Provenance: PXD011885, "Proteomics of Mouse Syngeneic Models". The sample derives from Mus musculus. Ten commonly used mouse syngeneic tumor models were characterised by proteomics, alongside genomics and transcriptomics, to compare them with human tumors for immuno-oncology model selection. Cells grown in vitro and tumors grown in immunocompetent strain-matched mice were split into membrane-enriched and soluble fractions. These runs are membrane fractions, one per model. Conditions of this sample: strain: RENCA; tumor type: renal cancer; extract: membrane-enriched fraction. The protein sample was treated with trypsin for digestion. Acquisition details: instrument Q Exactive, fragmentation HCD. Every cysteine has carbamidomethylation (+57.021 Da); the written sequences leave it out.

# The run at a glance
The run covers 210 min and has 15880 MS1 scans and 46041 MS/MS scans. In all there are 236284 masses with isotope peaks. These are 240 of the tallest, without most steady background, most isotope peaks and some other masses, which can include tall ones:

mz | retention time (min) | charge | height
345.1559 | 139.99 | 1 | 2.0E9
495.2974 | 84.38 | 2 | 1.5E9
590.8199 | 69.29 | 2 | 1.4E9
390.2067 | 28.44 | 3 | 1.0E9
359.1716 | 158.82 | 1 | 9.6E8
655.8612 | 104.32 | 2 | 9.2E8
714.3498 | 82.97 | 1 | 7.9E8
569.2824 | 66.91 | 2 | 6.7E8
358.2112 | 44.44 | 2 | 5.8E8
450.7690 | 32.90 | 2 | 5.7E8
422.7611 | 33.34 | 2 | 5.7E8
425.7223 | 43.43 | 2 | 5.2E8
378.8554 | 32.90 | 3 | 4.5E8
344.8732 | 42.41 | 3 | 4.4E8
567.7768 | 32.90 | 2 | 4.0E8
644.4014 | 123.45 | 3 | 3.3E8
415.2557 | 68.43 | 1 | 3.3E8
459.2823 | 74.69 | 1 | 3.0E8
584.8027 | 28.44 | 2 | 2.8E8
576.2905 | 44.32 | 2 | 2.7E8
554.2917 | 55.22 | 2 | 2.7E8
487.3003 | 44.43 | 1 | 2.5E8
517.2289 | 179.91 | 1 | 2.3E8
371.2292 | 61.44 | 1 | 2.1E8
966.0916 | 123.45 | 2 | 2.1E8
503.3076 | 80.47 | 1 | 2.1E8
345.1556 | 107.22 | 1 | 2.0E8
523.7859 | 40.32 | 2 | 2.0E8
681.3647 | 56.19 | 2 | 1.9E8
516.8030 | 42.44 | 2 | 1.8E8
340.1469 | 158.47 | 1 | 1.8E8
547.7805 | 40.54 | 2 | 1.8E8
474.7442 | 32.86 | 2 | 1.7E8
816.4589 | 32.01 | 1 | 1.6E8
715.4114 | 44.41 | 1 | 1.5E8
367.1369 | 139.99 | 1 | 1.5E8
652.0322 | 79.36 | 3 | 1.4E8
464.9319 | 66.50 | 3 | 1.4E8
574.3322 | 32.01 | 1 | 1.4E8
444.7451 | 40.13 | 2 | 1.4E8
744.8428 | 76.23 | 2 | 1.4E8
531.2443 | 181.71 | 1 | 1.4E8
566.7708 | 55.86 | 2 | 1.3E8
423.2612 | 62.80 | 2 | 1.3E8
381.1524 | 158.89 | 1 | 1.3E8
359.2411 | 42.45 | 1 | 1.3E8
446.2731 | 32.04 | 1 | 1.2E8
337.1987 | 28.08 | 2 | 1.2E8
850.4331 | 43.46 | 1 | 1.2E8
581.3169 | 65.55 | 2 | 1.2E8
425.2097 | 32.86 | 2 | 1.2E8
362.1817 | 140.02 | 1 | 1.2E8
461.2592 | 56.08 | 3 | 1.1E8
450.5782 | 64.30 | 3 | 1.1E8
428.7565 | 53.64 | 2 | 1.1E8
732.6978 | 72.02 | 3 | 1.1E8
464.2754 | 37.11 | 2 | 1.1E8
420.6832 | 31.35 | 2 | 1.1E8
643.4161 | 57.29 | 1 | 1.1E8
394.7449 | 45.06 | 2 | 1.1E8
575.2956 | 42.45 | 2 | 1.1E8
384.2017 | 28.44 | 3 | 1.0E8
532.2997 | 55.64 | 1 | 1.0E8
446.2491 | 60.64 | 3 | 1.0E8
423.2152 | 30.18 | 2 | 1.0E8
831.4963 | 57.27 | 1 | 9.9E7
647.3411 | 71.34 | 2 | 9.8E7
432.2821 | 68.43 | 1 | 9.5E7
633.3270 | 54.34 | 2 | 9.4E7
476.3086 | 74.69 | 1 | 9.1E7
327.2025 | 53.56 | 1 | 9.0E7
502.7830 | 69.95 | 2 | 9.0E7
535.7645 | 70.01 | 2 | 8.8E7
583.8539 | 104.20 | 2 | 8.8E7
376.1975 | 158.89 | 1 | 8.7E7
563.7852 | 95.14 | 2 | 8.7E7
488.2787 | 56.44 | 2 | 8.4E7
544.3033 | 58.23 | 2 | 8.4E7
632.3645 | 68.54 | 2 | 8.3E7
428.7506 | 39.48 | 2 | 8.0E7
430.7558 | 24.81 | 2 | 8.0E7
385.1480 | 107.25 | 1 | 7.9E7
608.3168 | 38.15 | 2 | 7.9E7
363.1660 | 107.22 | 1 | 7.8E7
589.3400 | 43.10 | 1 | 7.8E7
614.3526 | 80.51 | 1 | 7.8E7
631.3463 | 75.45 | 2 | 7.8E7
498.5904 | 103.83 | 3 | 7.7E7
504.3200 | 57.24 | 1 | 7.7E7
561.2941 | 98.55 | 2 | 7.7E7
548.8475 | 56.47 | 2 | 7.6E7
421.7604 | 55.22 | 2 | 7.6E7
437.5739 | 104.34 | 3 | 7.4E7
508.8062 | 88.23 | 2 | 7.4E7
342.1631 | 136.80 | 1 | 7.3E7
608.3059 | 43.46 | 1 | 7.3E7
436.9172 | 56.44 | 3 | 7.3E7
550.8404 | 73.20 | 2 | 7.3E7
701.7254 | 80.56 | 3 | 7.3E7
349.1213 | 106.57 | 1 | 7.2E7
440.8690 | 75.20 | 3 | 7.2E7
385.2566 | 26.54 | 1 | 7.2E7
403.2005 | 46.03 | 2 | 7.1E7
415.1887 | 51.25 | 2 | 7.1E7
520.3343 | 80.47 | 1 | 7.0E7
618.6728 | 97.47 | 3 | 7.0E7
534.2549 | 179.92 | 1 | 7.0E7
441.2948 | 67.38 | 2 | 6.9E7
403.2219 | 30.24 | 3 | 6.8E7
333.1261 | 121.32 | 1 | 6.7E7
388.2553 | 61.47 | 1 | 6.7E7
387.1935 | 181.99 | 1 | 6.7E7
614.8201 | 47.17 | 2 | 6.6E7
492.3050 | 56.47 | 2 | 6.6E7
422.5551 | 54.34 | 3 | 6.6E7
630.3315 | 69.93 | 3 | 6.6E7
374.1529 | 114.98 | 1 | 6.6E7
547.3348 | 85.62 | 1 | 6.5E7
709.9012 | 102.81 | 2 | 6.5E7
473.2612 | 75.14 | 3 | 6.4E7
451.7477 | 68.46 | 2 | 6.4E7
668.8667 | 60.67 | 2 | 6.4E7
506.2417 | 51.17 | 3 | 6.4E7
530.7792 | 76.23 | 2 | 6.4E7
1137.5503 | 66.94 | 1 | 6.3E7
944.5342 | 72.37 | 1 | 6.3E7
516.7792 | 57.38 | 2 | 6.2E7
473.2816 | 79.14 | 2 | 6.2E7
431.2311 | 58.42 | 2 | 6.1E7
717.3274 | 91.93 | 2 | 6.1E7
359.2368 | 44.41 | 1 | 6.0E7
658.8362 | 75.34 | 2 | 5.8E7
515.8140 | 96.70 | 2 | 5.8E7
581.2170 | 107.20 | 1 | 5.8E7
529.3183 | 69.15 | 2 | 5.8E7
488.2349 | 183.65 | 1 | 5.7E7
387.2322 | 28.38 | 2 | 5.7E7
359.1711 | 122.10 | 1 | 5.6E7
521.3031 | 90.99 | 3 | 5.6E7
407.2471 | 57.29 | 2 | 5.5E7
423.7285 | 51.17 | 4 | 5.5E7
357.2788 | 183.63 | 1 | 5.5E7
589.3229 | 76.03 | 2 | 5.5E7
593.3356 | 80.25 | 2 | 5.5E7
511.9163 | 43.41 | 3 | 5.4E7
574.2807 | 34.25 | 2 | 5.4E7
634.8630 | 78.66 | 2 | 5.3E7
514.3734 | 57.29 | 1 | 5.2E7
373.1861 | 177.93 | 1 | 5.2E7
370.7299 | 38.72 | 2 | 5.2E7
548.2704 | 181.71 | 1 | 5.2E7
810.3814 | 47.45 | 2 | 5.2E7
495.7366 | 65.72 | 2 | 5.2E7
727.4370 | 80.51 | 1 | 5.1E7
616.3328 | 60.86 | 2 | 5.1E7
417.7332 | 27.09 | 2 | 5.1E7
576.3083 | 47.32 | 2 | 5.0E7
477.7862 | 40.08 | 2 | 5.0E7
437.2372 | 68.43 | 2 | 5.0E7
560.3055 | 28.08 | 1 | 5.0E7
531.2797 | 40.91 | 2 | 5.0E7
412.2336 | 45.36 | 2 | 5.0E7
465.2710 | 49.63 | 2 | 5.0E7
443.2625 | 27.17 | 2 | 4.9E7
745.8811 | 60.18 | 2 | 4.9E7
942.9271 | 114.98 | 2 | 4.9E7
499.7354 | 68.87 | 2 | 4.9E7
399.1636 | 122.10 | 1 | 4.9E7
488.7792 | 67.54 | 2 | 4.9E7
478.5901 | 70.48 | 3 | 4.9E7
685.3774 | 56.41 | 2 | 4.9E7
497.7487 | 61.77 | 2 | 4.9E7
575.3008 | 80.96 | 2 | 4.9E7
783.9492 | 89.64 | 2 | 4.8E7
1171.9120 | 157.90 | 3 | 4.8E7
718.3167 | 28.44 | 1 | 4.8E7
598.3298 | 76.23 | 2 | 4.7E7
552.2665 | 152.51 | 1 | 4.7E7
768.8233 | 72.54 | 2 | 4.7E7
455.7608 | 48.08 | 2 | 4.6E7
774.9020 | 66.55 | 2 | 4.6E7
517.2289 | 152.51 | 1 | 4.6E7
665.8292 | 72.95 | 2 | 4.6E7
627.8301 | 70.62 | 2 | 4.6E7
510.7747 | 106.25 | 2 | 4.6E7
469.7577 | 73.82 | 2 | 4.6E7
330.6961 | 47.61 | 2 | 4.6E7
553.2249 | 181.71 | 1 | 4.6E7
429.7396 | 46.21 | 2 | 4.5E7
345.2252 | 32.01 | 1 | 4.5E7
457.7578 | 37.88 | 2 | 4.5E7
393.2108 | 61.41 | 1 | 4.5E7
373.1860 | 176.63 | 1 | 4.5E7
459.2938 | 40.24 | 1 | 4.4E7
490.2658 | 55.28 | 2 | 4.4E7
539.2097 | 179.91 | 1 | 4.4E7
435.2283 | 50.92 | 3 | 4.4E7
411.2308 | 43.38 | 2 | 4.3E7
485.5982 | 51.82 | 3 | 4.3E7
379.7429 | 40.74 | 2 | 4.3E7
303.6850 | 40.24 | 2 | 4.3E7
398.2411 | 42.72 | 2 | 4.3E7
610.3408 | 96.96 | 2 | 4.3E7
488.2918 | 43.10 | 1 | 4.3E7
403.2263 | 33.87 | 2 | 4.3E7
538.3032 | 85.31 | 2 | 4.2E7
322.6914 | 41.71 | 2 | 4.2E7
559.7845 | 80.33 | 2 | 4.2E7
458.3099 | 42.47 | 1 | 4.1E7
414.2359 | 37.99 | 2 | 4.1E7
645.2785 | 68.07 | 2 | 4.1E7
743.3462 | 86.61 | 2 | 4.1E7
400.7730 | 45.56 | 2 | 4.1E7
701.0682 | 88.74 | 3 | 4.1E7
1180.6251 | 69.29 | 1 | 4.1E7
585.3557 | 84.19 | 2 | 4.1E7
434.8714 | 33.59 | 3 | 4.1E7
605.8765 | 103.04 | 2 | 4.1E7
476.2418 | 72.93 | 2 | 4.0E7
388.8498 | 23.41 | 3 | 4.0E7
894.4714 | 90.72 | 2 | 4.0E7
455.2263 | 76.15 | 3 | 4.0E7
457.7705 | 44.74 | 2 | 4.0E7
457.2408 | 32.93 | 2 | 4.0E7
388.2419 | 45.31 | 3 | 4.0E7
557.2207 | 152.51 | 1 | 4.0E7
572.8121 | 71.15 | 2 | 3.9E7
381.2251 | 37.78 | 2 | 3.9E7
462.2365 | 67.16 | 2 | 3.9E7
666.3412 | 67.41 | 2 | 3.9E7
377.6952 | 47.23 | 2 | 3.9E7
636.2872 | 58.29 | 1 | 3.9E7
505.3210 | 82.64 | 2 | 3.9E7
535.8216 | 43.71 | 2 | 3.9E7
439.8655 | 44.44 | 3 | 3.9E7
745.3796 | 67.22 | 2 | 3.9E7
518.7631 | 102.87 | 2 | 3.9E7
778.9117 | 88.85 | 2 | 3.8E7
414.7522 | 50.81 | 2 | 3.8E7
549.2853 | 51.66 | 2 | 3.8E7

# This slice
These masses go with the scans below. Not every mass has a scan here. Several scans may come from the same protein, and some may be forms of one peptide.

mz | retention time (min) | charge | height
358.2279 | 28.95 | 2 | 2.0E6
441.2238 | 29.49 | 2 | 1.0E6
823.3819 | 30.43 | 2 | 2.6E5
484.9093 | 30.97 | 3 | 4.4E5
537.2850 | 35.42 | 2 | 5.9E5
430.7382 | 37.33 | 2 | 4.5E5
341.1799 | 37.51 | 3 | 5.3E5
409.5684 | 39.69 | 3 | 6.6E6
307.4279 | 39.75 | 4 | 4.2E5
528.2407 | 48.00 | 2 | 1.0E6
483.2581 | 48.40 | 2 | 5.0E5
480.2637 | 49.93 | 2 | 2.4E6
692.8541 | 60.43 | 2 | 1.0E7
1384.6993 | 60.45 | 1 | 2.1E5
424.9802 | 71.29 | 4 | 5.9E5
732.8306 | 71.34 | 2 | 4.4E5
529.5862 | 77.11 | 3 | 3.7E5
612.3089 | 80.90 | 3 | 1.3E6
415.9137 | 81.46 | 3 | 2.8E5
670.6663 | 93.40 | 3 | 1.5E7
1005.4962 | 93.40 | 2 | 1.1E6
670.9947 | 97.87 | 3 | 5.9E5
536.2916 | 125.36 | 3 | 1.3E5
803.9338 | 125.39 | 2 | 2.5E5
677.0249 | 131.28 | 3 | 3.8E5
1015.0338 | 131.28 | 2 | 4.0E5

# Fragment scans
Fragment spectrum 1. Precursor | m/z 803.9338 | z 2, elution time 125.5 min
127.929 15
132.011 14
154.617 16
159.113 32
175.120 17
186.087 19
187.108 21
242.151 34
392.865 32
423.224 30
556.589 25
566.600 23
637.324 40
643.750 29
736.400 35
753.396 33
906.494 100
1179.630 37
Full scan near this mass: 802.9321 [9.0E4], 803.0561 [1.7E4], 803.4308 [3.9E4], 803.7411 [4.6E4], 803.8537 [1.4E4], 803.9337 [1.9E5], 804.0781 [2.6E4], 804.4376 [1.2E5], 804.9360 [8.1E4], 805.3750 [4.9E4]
Plausible peptides:
1. SVLQCLGIVDVFEK | high, 90%
Peak assignments: 159.113 = a2, 187.108 = b2, 242.151 = int(LQ), 423.224 = y3, 637.324 = y5, 736.400 = y6, 906.494 = y8, 1179.630 = y10

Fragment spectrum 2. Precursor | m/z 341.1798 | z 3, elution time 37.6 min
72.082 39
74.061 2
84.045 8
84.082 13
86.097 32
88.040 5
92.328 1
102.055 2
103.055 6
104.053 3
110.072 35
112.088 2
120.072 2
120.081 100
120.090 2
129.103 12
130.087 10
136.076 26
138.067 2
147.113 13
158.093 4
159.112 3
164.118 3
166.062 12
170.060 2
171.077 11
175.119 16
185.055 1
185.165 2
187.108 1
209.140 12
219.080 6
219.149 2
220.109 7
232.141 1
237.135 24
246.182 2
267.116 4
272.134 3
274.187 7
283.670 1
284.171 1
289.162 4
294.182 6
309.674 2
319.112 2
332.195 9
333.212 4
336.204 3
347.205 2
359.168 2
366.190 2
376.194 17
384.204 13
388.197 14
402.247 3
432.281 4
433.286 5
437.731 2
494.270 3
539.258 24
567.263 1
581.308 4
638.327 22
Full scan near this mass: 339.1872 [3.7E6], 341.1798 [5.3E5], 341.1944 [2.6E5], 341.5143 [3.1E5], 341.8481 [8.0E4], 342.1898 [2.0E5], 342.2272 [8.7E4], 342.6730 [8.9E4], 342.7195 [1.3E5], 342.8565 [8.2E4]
Plausible peptides:
1. FVHVYSNR | very high, 99%
Peak assignments: 72.082 = V immonium, 110.072 = H immonium, 112.088 = R-NH3 immonium, 120.081 = F immonium, 136.076 = Y immonium, 158.093 = y1-NH3, 175.119 = y1, 209.140 = int(VH-CO), 219.149 = a2, 237.135 = int(VH), 272.134 = y2-NH3, 289.162 = y2, 336.204 = int(VHV), 359.168 = y3-NH3, 366.190 = b3-H2O, 376.194 = y3, 384.204 = b3, 388.197 = y6++, 437.731 = y7++, 539.258 = y4, 638.327 = y5

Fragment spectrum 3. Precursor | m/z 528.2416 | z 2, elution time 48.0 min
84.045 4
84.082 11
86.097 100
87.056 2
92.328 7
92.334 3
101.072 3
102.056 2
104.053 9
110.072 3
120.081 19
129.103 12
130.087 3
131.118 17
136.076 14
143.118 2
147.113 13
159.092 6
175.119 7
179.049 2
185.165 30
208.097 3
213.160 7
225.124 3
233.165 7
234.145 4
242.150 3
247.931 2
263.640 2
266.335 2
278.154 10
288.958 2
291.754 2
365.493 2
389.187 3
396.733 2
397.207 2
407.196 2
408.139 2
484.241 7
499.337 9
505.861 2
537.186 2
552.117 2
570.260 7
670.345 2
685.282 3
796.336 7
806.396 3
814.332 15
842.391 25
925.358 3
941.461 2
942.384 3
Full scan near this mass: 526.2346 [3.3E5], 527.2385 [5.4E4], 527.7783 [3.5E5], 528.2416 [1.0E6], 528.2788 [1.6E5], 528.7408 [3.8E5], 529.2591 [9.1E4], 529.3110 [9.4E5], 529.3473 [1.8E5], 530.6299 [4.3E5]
Plausible peptides:
1. LQEDYEMK | very high, 99%
Peak assignments: 84.045 = E-H2O immonium, 84.082 = K-NH3 immonium, 86.097 = L/I immonium, 101.072 = Q immonium, 102.056 = E immonium, 104.053 = M immonium, 129.103 = y1-H2O, 130.087 = y1-NH3, 136.076 = Y immonium, 147.113 = y1, 225.124 = b2-NH3, 242.150 = b2, 278.154 = y2, 389.187 = y3-H2O, 407.196 = y3, 408.139 = int(EDY), 537.186 = int(EDYE), 570.260 = y4, 685.282 = y5, 814.332 = y6, 925.358 = y7-NH3, 942.384 = y7

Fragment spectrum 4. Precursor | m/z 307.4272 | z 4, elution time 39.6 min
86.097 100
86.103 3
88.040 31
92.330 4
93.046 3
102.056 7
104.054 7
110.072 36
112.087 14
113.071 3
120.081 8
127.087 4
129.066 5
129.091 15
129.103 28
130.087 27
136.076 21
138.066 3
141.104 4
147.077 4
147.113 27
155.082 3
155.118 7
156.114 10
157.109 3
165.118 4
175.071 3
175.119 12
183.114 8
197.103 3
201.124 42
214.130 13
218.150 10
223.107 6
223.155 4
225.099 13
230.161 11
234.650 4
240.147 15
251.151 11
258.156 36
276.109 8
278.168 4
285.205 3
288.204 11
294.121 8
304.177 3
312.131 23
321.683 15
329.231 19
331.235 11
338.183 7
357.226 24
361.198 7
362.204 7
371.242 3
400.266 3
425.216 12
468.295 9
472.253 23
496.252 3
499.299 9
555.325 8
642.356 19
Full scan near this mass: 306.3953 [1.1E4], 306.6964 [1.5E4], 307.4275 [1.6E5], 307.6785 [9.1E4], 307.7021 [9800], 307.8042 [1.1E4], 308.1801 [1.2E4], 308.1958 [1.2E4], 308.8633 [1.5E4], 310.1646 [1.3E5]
Plausible peptides:
1. RTVDLSSHLAK | very high, 99%
Peak assignments: 86.097 = L/I immonium, 88.040 = D immonium, 110.072 = H immonium, 112.087 = R-NH3 immonium, 129.103 = y1-H2O, 130.087 = y1-NH3, 147.077 = int(SS-CO), 147.113 = y1, 175.071 = int(SS), 197.103 = int(SH-CO), 201.124 = y2-NH3, 218.150 = y2, 223.155 = int(HL-CO), 225.099 = int(SH), 230.161 = a2, 234.650 = y4++, 240.147 = b2-H2O, 251.151 = int(HL), 258.156 = b2, 278.168 = y5++, 294.121 = int(SSH-H2O), 312.131 = int(SSH), 321.683 = y6++, 329.231 = a3, 331.235 = y3, 338.183 = int(SHL), 357.226 = b3, 425.216 = int(LSSH), 468.295 = y4, 472.253 = b4, 555.325 = y5, 642.356 = y6

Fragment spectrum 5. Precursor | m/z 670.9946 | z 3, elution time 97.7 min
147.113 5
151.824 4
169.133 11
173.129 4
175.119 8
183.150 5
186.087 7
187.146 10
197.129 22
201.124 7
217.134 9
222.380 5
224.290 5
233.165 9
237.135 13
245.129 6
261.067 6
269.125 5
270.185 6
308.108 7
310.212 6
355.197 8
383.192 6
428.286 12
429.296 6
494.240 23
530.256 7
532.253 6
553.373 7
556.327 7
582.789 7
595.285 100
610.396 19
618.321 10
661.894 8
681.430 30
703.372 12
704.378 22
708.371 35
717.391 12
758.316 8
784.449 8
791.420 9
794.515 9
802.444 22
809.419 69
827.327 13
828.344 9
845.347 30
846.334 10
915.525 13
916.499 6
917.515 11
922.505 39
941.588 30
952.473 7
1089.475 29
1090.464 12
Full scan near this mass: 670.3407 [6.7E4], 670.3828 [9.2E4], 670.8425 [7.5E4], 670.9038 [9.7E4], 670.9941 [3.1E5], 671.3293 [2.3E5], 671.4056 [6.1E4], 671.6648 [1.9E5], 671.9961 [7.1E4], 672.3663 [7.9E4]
Plausible peptides:
1. VHYENN(deam)SPFLTITSMTR | low, 55%
2. VHYEN(deam)NSPFLTITSMTR | low, 45%
The fragments leave the site open.
Peak assignments for the leading candidate: 175.119 = y1, 217.134 = int(PF-CO), 237.135 = b2, 245.129 = int(PF), 494.240 = y4, 595.285 = y5, 618.321 = y11-H2O++, 708.371 = y6, 758.316 = b6, 791.420 = y7-H2O, 809.419 = y7, 827.327 = b7-H2O, 845.347 = b7, 922.505 = y8, 1089.475 = b9

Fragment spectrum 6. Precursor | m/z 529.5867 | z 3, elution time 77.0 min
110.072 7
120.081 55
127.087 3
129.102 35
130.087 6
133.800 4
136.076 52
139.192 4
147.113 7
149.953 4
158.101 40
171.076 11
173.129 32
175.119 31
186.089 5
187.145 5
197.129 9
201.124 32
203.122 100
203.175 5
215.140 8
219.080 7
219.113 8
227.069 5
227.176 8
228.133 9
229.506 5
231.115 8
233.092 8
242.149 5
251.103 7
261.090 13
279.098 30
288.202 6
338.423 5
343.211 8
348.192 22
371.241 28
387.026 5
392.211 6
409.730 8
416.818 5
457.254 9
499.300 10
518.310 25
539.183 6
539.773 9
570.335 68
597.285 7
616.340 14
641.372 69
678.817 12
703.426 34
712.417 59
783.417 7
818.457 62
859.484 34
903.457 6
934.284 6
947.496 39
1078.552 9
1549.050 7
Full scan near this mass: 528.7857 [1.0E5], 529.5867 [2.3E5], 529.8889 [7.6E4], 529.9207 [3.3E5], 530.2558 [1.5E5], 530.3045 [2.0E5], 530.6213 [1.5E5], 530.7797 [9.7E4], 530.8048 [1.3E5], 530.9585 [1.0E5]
Plausible peptides:
1. MVYDMEN(deam)GKFPVR | very high, 99%
Peak assignments: 120.081 = F immonium, 136.076 = Y immonium, 175.119 = y1, 197.129 = int(PV), 203.122 = a2, 231.115 = b2, 251.103 = int(YD-CO), 261.090 = int(ME), 279.098 = int(YD), 371.241 = y3, 409.730 = y7++, 518.310 = y4, 539.183 = int(YDME), 539.773 = y9++, 597.285 = y10++, 678.817 = y11++, 703.426 = y6, 818.457 = y7, 947.496 = y8

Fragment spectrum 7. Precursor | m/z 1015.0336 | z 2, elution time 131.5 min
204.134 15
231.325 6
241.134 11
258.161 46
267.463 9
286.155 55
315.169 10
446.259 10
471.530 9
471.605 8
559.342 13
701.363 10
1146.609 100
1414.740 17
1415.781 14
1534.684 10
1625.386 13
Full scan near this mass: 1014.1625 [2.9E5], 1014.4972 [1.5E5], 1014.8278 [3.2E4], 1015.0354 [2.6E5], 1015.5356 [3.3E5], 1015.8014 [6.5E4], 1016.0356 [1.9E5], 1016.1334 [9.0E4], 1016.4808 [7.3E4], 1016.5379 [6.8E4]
Plausible peptides:
1. WVLTDGPNPPYMVLLEGK | high, 90%
Peak assignments: 204.134 = y2, 258.161 = a2, 286.155 = b2, 315.169 = y3-H2O, 446.259 = y4, 559.342 = y5, 701.363 = int(PPYMVL), 1146.609 = y10, 1414.740 = y13

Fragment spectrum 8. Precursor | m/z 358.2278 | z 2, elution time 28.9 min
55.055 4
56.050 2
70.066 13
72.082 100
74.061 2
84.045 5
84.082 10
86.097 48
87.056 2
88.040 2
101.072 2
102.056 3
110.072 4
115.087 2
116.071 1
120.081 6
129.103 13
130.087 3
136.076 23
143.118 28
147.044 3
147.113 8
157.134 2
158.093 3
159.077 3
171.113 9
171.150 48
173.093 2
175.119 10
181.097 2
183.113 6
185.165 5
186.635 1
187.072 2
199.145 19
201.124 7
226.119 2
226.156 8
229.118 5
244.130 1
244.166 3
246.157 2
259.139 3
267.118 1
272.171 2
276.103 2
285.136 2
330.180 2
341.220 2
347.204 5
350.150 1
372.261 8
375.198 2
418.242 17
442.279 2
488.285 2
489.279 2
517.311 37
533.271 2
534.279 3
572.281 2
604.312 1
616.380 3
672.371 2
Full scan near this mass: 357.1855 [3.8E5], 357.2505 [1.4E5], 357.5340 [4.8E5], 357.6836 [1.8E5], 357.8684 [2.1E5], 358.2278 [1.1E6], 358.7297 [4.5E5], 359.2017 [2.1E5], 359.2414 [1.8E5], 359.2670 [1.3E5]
Plausible peptides:
1. VVVAATR | very high, 99%
Peak assignments: 72.082 = V immonium, 74.061 = T immonium, 143.118 = int(VA-CO), 158.093 = y1-NH3, 171.113 = int(VA), 171.150 = a2, 173.093 = int(AT), 175.119 = y1, 199.145 = b2, 226.119 = int(AAT-H2O), 244.130 = int(AAT), 259.139 = y2-NH3, 330.180 = y3-NH3, 341.220 = int(VVAA), 347.204 = y3, 418.242 = y4, 517.311 = y5, 616.380 = y6

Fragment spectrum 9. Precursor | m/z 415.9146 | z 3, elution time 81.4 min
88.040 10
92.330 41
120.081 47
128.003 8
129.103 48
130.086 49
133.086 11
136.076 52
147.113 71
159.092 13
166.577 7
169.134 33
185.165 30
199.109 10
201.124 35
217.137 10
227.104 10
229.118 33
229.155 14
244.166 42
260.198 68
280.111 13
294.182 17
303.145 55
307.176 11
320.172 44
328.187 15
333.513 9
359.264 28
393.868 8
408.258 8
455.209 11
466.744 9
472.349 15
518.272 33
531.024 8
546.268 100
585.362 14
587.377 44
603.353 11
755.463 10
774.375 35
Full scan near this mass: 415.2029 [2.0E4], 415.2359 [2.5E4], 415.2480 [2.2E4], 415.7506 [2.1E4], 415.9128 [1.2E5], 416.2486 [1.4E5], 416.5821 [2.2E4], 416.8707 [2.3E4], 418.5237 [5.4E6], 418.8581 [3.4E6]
Plausible peptides:
1. YRPELDLVLK | very high, 99%
Peak assignments: 88.040 = D immonium, 129.103 = y1-H2O, 130.086 = y1-NH3, 136.076 = Y immonium, 147.113 = y1, 199.109 = int(PE-CO), 201.124 = int(LD-CO), 227.104 = int(PE), 229.118 = int(LD), 260.198 = y2, 303.145 = b2-NH3, 320.172 = b2, 328.187 = int(DLV), 359.264 = y3, 472.349 = y4, 518.272 = a4, 546.268 = b4, 587.377 = y5, 774.375 = b6

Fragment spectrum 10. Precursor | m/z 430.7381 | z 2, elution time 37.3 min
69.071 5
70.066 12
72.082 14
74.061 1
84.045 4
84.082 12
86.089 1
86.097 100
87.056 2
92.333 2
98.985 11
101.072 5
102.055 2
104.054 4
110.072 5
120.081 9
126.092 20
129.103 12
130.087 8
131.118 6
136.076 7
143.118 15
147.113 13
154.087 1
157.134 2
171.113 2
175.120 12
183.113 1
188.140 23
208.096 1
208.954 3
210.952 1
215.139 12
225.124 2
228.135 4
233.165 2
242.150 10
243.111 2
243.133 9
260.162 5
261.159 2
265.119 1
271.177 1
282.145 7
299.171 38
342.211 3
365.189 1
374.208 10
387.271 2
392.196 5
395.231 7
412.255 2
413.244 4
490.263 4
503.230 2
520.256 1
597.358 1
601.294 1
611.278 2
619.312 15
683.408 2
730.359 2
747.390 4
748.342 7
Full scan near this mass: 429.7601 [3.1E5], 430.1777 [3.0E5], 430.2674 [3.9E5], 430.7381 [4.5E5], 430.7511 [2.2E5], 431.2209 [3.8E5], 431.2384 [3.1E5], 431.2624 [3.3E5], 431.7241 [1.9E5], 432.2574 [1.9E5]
Plausible peptides:
1. IQVQNMK | high, 95%
Peak assignments: 72.082 = V immonium, 84.045 = Q-NH3 immonium, 84.082 = K-NH3 immonium, 86.097 = L/I immonium, 87.056 = N immonium, 101.072 = Q immonium, 104.054 = M immonium, 129.103 = y1-H2O, 130.087 = y1-NH3, 147.113 = y1, 225.124 = b2-NH3, 242.150 = b2, 392.196 = y3, 503.230 = y4-NH3, 520.256 = y4, 730.359 = y6-NH3, 747.390 = y6

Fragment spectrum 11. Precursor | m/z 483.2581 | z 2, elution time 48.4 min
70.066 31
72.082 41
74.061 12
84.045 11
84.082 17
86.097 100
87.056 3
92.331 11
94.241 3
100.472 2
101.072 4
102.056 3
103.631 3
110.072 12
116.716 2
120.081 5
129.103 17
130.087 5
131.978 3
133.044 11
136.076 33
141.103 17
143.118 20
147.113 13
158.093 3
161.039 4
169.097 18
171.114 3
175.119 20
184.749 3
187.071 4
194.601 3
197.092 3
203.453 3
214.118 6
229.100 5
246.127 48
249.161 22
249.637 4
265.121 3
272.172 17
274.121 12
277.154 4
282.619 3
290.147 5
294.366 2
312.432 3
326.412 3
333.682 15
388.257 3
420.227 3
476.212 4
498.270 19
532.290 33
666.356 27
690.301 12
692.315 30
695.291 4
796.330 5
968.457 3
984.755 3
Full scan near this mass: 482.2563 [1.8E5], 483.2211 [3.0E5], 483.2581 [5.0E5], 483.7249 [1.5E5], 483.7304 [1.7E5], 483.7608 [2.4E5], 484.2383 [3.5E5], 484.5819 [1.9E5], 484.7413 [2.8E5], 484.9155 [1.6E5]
Plausible peptides:
1. ADLPAPEPR | high, 95%
Peak assignments: 70.066 = P immonium, 84.045 = E-H2O immonium, 86.097 = L/I immonium, 102.056 = E immonium, 158.093 = y1-NH3, 175.119 = y1, 187.071 = b2, 249.637 = y4++, 272.172 = y2, 333.682 = y6++, 498.270 = y4, 666.356 = y6

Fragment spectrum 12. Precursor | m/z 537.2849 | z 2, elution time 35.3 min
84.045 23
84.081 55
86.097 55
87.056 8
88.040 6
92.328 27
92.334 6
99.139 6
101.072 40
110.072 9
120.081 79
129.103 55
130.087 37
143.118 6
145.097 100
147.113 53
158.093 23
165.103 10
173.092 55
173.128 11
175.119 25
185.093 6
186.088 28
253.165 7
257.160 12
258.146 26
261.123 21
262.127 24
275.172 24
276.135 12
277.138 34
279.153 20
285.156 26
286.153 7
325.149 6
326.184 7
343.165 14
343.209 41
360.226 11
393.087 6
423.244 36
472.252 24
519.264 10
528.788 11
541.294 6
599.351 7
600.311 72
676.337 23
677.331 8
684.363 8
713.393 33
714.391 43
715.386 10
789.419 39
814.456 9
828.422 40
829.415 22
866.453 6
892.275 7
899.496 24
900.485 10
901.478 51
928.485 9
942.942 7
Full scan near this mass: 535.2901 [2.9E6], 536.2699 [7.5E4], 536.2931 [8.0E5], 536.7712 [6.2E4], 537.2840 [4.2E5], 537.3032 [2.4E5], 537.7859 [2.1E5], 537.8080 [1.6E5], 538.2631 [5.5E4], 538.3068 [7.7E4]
Plausible peptides:
1. TASTIQEPAR | very high, 99%
Peak assignments: 84.045 = E-H2O immonium, 86.097 = L/I immonium, 101.072 = Q immonium, 145.097 = a2, 158.093 = y1-NH3, 173.092 = b2, 175.119 = y1, 326.184 = y3-NH3, 343.165 = b4-H2O, 343.209 = y3, 472.252 = y4, 600.311 = y5, 713.393 = y6, 901.478 = y8

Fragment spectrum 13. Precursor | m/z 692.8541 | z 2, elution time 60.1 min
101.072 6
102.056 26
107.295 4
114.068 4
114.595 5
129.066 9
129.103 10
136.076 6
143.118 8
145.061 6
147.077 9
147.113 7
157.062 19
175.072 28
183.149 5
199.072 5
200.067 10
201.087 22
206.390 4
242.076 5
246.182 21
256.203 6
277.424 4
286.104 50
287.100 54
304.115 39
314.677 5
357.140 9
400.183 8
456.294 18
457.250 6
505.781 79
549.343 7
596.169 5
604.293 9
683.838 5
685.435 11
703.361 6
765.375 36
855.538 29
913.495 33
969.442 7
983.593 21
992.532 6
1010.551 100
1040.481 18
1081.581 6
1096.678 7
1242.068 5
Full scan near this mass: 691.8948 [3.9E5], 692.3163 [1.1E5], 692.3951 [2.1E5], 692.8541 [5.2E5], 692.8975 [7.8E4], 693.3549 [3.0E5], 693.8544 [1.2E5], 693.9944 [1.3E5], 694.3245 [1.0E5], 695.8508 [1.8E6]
Plausible peptides:
1. SSEAPPLVNEDVK | very high, 99%
Peak assignments: 102.056 = E immonium, 129.103 = y1-H2O, 147.077 = a2, 147.113 = y1, 157.062 = b2-H2O, 175.072 = b2, 201.087 = int(EA), 246.182 = y2, 286.104 = b3-H2O, 304.115 = b3, 357.140 = b4-H2O, 457.250 = y8++, 505.781 = y9++, 604.293 = y5, 683.838 = p-H2O++, 703.361 = y6, 913.495 = y8, 992.532 = y9-H2O, 1010.551 = y9, 1081.581 = y10

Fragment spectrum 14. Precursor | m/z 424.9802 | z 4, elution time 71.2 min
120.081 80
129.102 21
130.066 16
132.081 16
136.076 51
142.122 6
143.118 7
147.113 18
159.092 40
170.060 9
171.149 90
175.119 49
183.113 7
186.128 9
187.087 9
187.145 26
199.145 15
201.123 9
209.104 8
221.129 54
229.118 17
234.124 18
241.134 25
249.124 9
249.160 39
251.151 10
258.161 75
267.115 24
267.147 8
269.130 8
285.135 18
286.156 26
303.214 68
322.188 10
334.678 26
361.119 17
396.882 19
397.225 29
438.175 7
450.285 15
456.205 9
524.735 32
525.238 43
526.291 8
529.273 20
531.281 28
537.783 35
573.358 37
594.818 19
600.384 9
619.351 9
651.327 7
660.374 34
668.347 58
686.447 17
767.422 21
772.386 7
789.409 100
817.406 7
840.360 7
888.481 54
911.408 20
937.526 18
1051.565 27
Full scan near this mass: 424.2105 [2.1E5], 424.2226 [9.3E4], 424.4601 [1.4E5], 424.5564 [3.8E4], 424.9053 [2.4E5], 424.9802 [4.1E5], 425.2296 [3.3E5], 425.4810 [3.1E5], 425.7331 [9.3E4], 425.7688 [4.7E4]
Plausible peptides:
1. ITFFHNAVVHENLR | very high, 99%
Peak assignments: 120.081 = F immonium, 175.119 = y1, 187.145 = a2, 334.678 = y5++, 396.882 = y10+++, 526.291 = y9++, 531.281 = y4, 594.818 = y10++, 651.327 = y5-NH3, 668.347 = y5, 767.422 = y6, 937.526 = y8, 1051.565 = y9

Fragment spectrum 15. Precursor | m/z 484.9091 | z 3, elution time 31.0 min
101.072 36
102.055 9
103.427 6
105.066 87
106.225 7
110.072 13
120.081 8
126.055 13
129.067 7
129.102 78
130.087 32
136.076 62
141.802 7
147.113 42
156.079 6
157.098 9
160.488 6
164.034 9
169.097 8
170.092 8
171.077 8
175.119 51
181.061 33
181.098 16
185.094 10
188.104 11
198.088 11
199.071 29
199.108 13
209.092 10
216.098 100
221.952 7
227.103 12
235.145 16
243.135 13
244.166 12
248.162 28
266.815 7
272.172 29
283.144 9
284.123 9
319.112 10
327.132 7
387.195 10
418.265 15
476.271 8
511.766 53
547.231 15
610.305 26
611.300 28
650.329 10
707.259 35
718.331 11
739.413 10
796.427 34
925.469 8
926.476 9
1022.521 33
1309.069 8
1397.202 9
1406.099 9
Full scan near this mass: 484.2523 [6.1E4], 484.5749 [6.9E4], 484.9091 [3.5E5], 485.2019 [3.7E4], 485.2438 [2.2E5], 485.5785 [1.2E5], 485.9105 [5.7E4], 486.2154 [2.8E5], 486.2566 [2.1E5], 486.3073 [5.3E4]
Plausible peptides:
1. SQQSPEGPSHGLTK | very high, 99%
Peak assignments: 101.072 = Q immonium, 102.055 = E immonium, 110.072 = H immonium, 129.102 = y1-H2O, 130.087 = y1-NH3, 147.113 = y1, 188.104 = a2, 198.088 = b2-H2O, 199.071 = b2-NH3, 216.098 = b2, 248.162 = y2, 284.123 = int(PEG), 327.132 = b3-NH3, 418.265 = y4, 511.766 = y10++, 610.305 = y12-H2O++, 739.413 = y7, 796.427 = y8, 925.469 = y9, 926.476 = y9 isotope, 1022.521 = y10

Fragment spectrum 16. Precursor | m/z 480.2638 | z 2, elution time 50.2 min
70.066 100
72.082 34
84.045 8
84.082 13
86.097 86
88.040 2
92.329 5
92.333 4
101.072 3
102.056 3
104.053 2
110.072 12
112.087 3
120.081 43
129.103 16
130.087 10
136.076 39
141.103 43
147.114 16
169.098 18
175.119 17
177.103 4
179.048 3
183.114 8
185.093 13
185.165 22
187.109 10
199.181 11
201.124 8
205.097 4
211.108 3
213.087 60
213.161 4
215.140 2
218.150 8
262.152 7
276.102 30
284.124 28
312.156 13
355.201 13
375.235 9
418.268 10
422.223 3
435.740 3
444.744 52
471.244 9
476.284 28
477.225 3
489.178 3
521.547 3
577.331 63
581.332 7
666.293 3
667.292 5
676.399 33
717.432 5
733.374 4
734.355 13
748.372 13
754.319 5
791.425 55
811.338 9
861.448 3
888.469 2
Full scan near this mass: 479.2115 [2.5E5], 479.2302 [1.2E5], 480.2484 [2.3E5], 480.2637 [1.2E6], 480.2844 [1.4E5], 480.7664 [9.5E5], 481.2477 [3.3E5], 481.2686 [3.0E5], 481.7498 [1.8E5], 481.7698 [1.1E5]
Plausible peptides:
1. APDVTTLSR | very high, 99%
Peak assignments: 70.066 = P immonium, 72.082 = V immonium, 86.097 = L/I immonium, 88.040 = D immonium, 112.087 = R-NH3 immonium, 141.103 = a2, 169.098 = b2, 175.119 = y1, 183.114 = int(VT-H2O), 185.093 = int(PD-CO), 201.124 = int(VT), 213.087 = int(PD), 215.140 = int(TL), 262.152 = y2, 284.124 = b3, 312.156 = int(PDV), 375.235 = y3, 435.740 = y8-H2O++, 444.744 = y8++, 476.284 = y4, 577.331 = y5, 676.399 = y6, 791.425 = y7

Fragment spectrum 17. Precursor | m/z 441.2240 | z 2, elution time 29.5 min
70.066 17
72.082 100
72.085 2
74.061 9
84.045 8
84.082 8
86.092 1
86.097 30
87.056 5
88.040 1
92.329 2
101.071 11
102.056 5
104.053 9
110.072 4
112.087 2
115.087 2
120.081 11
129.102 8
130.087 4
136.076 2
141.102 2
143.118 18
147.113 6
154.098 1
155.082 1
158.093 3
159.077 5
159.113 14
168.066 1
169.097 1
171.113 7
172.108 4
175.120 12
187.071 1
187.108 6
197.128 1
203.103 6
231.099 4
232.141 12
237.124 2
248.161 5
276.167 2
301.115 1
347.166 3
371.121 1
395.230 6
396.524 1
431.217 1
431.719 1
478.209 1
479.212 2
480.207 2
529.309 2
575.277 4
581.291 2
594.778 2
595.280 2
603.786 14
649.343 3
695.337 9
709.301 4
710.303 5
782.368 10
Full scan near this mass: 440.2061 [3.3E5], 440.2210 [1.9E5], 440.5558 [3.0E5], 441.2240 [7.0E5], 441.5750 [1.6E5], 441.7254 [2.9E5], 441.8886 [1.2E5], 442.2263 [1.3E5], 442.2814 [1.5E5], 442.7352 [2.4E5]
Plausible peptides:
1. VSNGEFTK | very high, 99%
Peak assignments: 72.082 = V immonium, 74.061 = T immonium, 84.045 = E-H2O immonium, 84.082 = K-NH3 immonium, 87.056 = N immonium, 102.056 = E immonium, 120.081 = F immonium, 129.102 = y1-H2O, 130.087 = y1-NH3, 147.113 = y1, 159.077 = int(GE-CO), 159.113 = a2, 169.097 = b2-H2O, 187.071 = int(GE), 187.108 = b2, 248.161 = y2, 301.115 = int(NGE), 395.230 = y3, 581.291 = y5, 695.337 = y6, 782.368 = y7

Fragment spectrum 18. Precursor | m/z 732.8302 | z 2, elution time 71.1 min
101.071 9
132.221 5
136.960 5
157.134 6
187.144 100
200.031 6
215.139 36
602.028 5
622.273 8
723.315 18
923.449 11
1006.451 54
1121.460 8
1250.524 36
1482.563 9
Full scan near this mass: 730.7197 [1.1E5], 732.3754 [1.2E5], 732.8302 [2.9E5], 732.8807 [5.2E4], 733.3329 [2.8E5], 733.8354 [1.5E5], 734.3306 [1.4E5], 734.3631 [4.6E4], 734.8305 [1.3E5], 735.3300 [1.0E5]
Plausible peptides:
1. TLEDPWTGSESDK | high, 90%
Peak assignments: 187.144 = a2, 215.139 = b2, 622.273 = y6, 723.315 = y7, 1006.451 = y9, 1121.460 = y10, 1250.524 = y11

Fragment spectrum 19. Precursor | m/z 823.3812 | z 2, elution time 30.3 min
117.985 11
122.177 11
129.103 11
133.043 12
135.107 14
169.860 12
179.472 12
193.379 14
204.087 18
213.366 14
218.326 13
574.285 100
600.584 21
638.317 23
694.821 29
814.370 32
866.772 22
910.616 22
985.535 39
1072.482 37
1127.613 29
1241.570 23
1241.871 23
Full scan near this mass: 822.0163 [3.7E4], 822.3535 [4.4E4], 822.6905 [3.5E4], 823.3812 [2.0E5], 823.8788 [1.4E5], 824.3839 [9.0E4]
Plausible peptides:
1. EQCQDPSKVPNESK | low, 60%
Peak assignments: 129.103 = y1-H2O, 133.043 = C(cam) immonium, 574.285 = y5, 694.821 = y12++, 814.370 = p-H2O++, 985.535 = y9, 1072.482 = b9

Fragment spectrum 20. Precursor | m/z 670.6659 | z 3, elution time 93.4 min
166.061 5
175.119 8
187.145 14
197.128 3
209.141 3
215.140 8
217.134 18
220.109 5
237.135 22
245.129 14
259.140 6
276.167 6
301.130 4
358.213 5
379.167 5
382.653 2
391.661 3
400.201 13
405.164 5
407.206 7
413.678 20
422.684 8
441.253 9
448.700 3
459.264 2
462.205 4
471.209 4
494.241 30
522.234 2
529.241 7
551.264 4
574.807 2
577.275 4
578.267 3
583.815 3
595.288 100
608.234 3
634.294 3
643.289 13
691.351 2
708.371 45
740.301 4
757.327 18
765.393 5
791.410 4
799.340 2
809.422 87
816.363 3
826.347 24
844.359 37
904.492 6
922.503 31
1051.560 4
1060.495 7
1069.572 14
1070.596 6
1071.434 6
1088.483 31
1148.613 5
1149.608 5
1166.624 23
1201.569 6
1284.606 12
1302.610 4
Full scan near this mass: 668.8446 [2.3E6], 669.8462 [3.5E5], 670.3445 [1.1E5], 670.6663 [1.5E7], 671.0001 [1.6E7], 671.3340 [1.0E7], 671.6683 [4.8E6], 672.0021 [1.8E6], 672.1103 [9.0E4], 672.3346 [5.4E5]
Plausible peptides:
1. VHYENNSPFLTITSMTR | very high, 99%
Peak assignments: 175.119 = y1, 187.145 = int(LT-CO), 197.128 = int(LT-H2O), 209.141 = a2, 215.140 = int(LT), 217.134 = int(PF-CO), 237.135 = b2, 245.129 = int(PF), 259.140 = y2-NH3, 276.167 = y2, 301.130 = int(HY), 358.213 = int(PFL), 379.167 = b6++, 400.201 = b3, 407.206 = y3, 413.678 = b7-H2O++, 422.684 = b7++, 459.264 = int(PFLT), 462.205 = b8-H2O++, 471.209 = b8++, 494.241 = y4, 529.241 = b4, 574.807 = y10-H2O++, 577.275 = y5-H2O, 583.815 = y10++, 595.288 = y5, 643.289 = b5, 691.351 = y6-NH3, 708.371 = y6, 740.301 = b6-NH3, 757.327 = b6, 791.410 = y7-H2O, 809.422 = y7, 816.363 = a7, 826.347 = b7-H2O, 844.359 = b7, 904.492 = y8-H2O, 922.503 = y8, 1051.560 = y9-H2O, 1069.572 = y9, 1088.483 = b9, 1148.613 = y10-H2O, 1149.608 = y10-NH3, 1166.624 = y10, 1201.569 = b10, 1284.606 = b11-H2O, 1302.610 = b11

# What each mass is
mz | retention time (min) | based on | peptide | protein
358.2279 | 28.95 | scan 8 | VVVAATR | Ncstn
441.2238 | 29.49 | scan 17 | VSNGEFTK | a variant or close relative of Sc5d
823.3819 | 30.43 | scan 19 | EQCQDPSKVPNESK (uncertain) | Ncstn, if the peptide is right
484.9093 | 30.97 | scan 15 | SQQSPEGPSHGLTK | a variant or close relative of Abcc2
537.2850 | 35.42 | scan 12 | TASTIQEPAR | D17h6s53e
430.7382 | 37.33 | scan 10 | IQVQNMK | Abcc2
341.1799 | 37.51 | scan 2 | FVHVYSNR | Dnajc16
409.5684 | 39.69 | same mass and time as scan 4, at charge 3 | RTVDLSSHLAK | Rpn1
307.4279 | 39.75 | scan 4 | RTVDLSSHLAK | Rpn1
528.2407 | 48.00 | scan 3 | LQEDYEMK | Serpinb9b
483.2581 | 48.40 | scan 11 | ADLPAPEPR | D17h6s53e
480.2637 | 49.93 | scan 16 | APDVTTLSR | Ncstn
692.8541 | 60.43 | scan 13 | SSEAPPLVNEDVK | Rpn1
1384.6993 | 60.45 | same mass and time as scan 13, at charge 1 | SSEAPPLVNEDVK | Rpn1
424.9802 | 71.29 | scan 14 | ITFFHNAVVHENLR | Dnajc16
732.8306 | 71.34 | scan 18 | TLEDPWTGSESDK | Dnajc16
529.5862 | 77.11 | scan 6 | MVYDMEN(deam)GKFPVR | Ncstn
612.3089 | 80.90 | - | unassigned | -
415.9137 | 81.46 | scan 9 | YRPELDLVLK | Abcc2
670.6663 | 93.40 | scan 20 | VHYENNSPFLTITSMTR | Rpn1
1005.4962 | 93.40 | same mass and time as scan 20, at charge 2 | VHYENNSPFLTITSMTR | Rpn1
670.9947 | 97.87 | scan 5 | VHYENN(deam)SPFLTITSMTR (site uncertain) | Rpn1
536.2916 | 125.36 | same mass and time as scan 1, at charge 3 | SVLQCLGIVDVFEK | Serpinb9b
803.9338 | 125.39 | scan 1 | SVLQCLGIVDVFEK | Serpinb9b
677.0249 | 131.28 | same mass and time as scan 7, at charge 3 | WVLTDGPNPPYMVLLEGK | Ncstn
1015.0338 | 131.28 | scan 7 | WVLTDGPNPPYMVLLEGK | Ncstn

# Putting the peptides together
- Scans 1 and 3: 2 peptides of R86 (Serpinb9b, Q9DAV6). These scans cover residues 274-295 of its 377 residues.
- Scans 2, 14 and 18: 3 peptides of DnaJ homolog subfamily C member 16 (Dnajc16, Q80TN4). These scans cover residues 224-237, 417-424 and 461-473 of its 772 residues.
- Scans 4, 5, 13 and 20: 3 peptides of Dolichyl-diphosphooligosaccharide--protein glycosyltransferase subunit 1 (Rpn1, Q91YQ5). These scans cover residues 26-49 and 217-233 of its 608 residues.
- Scans 6, 7, 8 and 16: 4 peptides of Nicastrin (Ncstn, P57716). These scans cover residues 83-100, 274-280, 314-322 and 342-354 of its 708 residues. Scan 19 may belong here too.
- Scans 9, 10 and 15: 3 peptides of ATP-binding cassette sub-family C member 2 (Abcc2, Q8VI47) or of its close relatives.
- Scans 11 and 12: 2 peptides of Uncharacterized protein C6orf47 homolog (D17h6s53e, Q9Z1R4). These scans cover residues 22-30 and 95-104 of its 293 residues.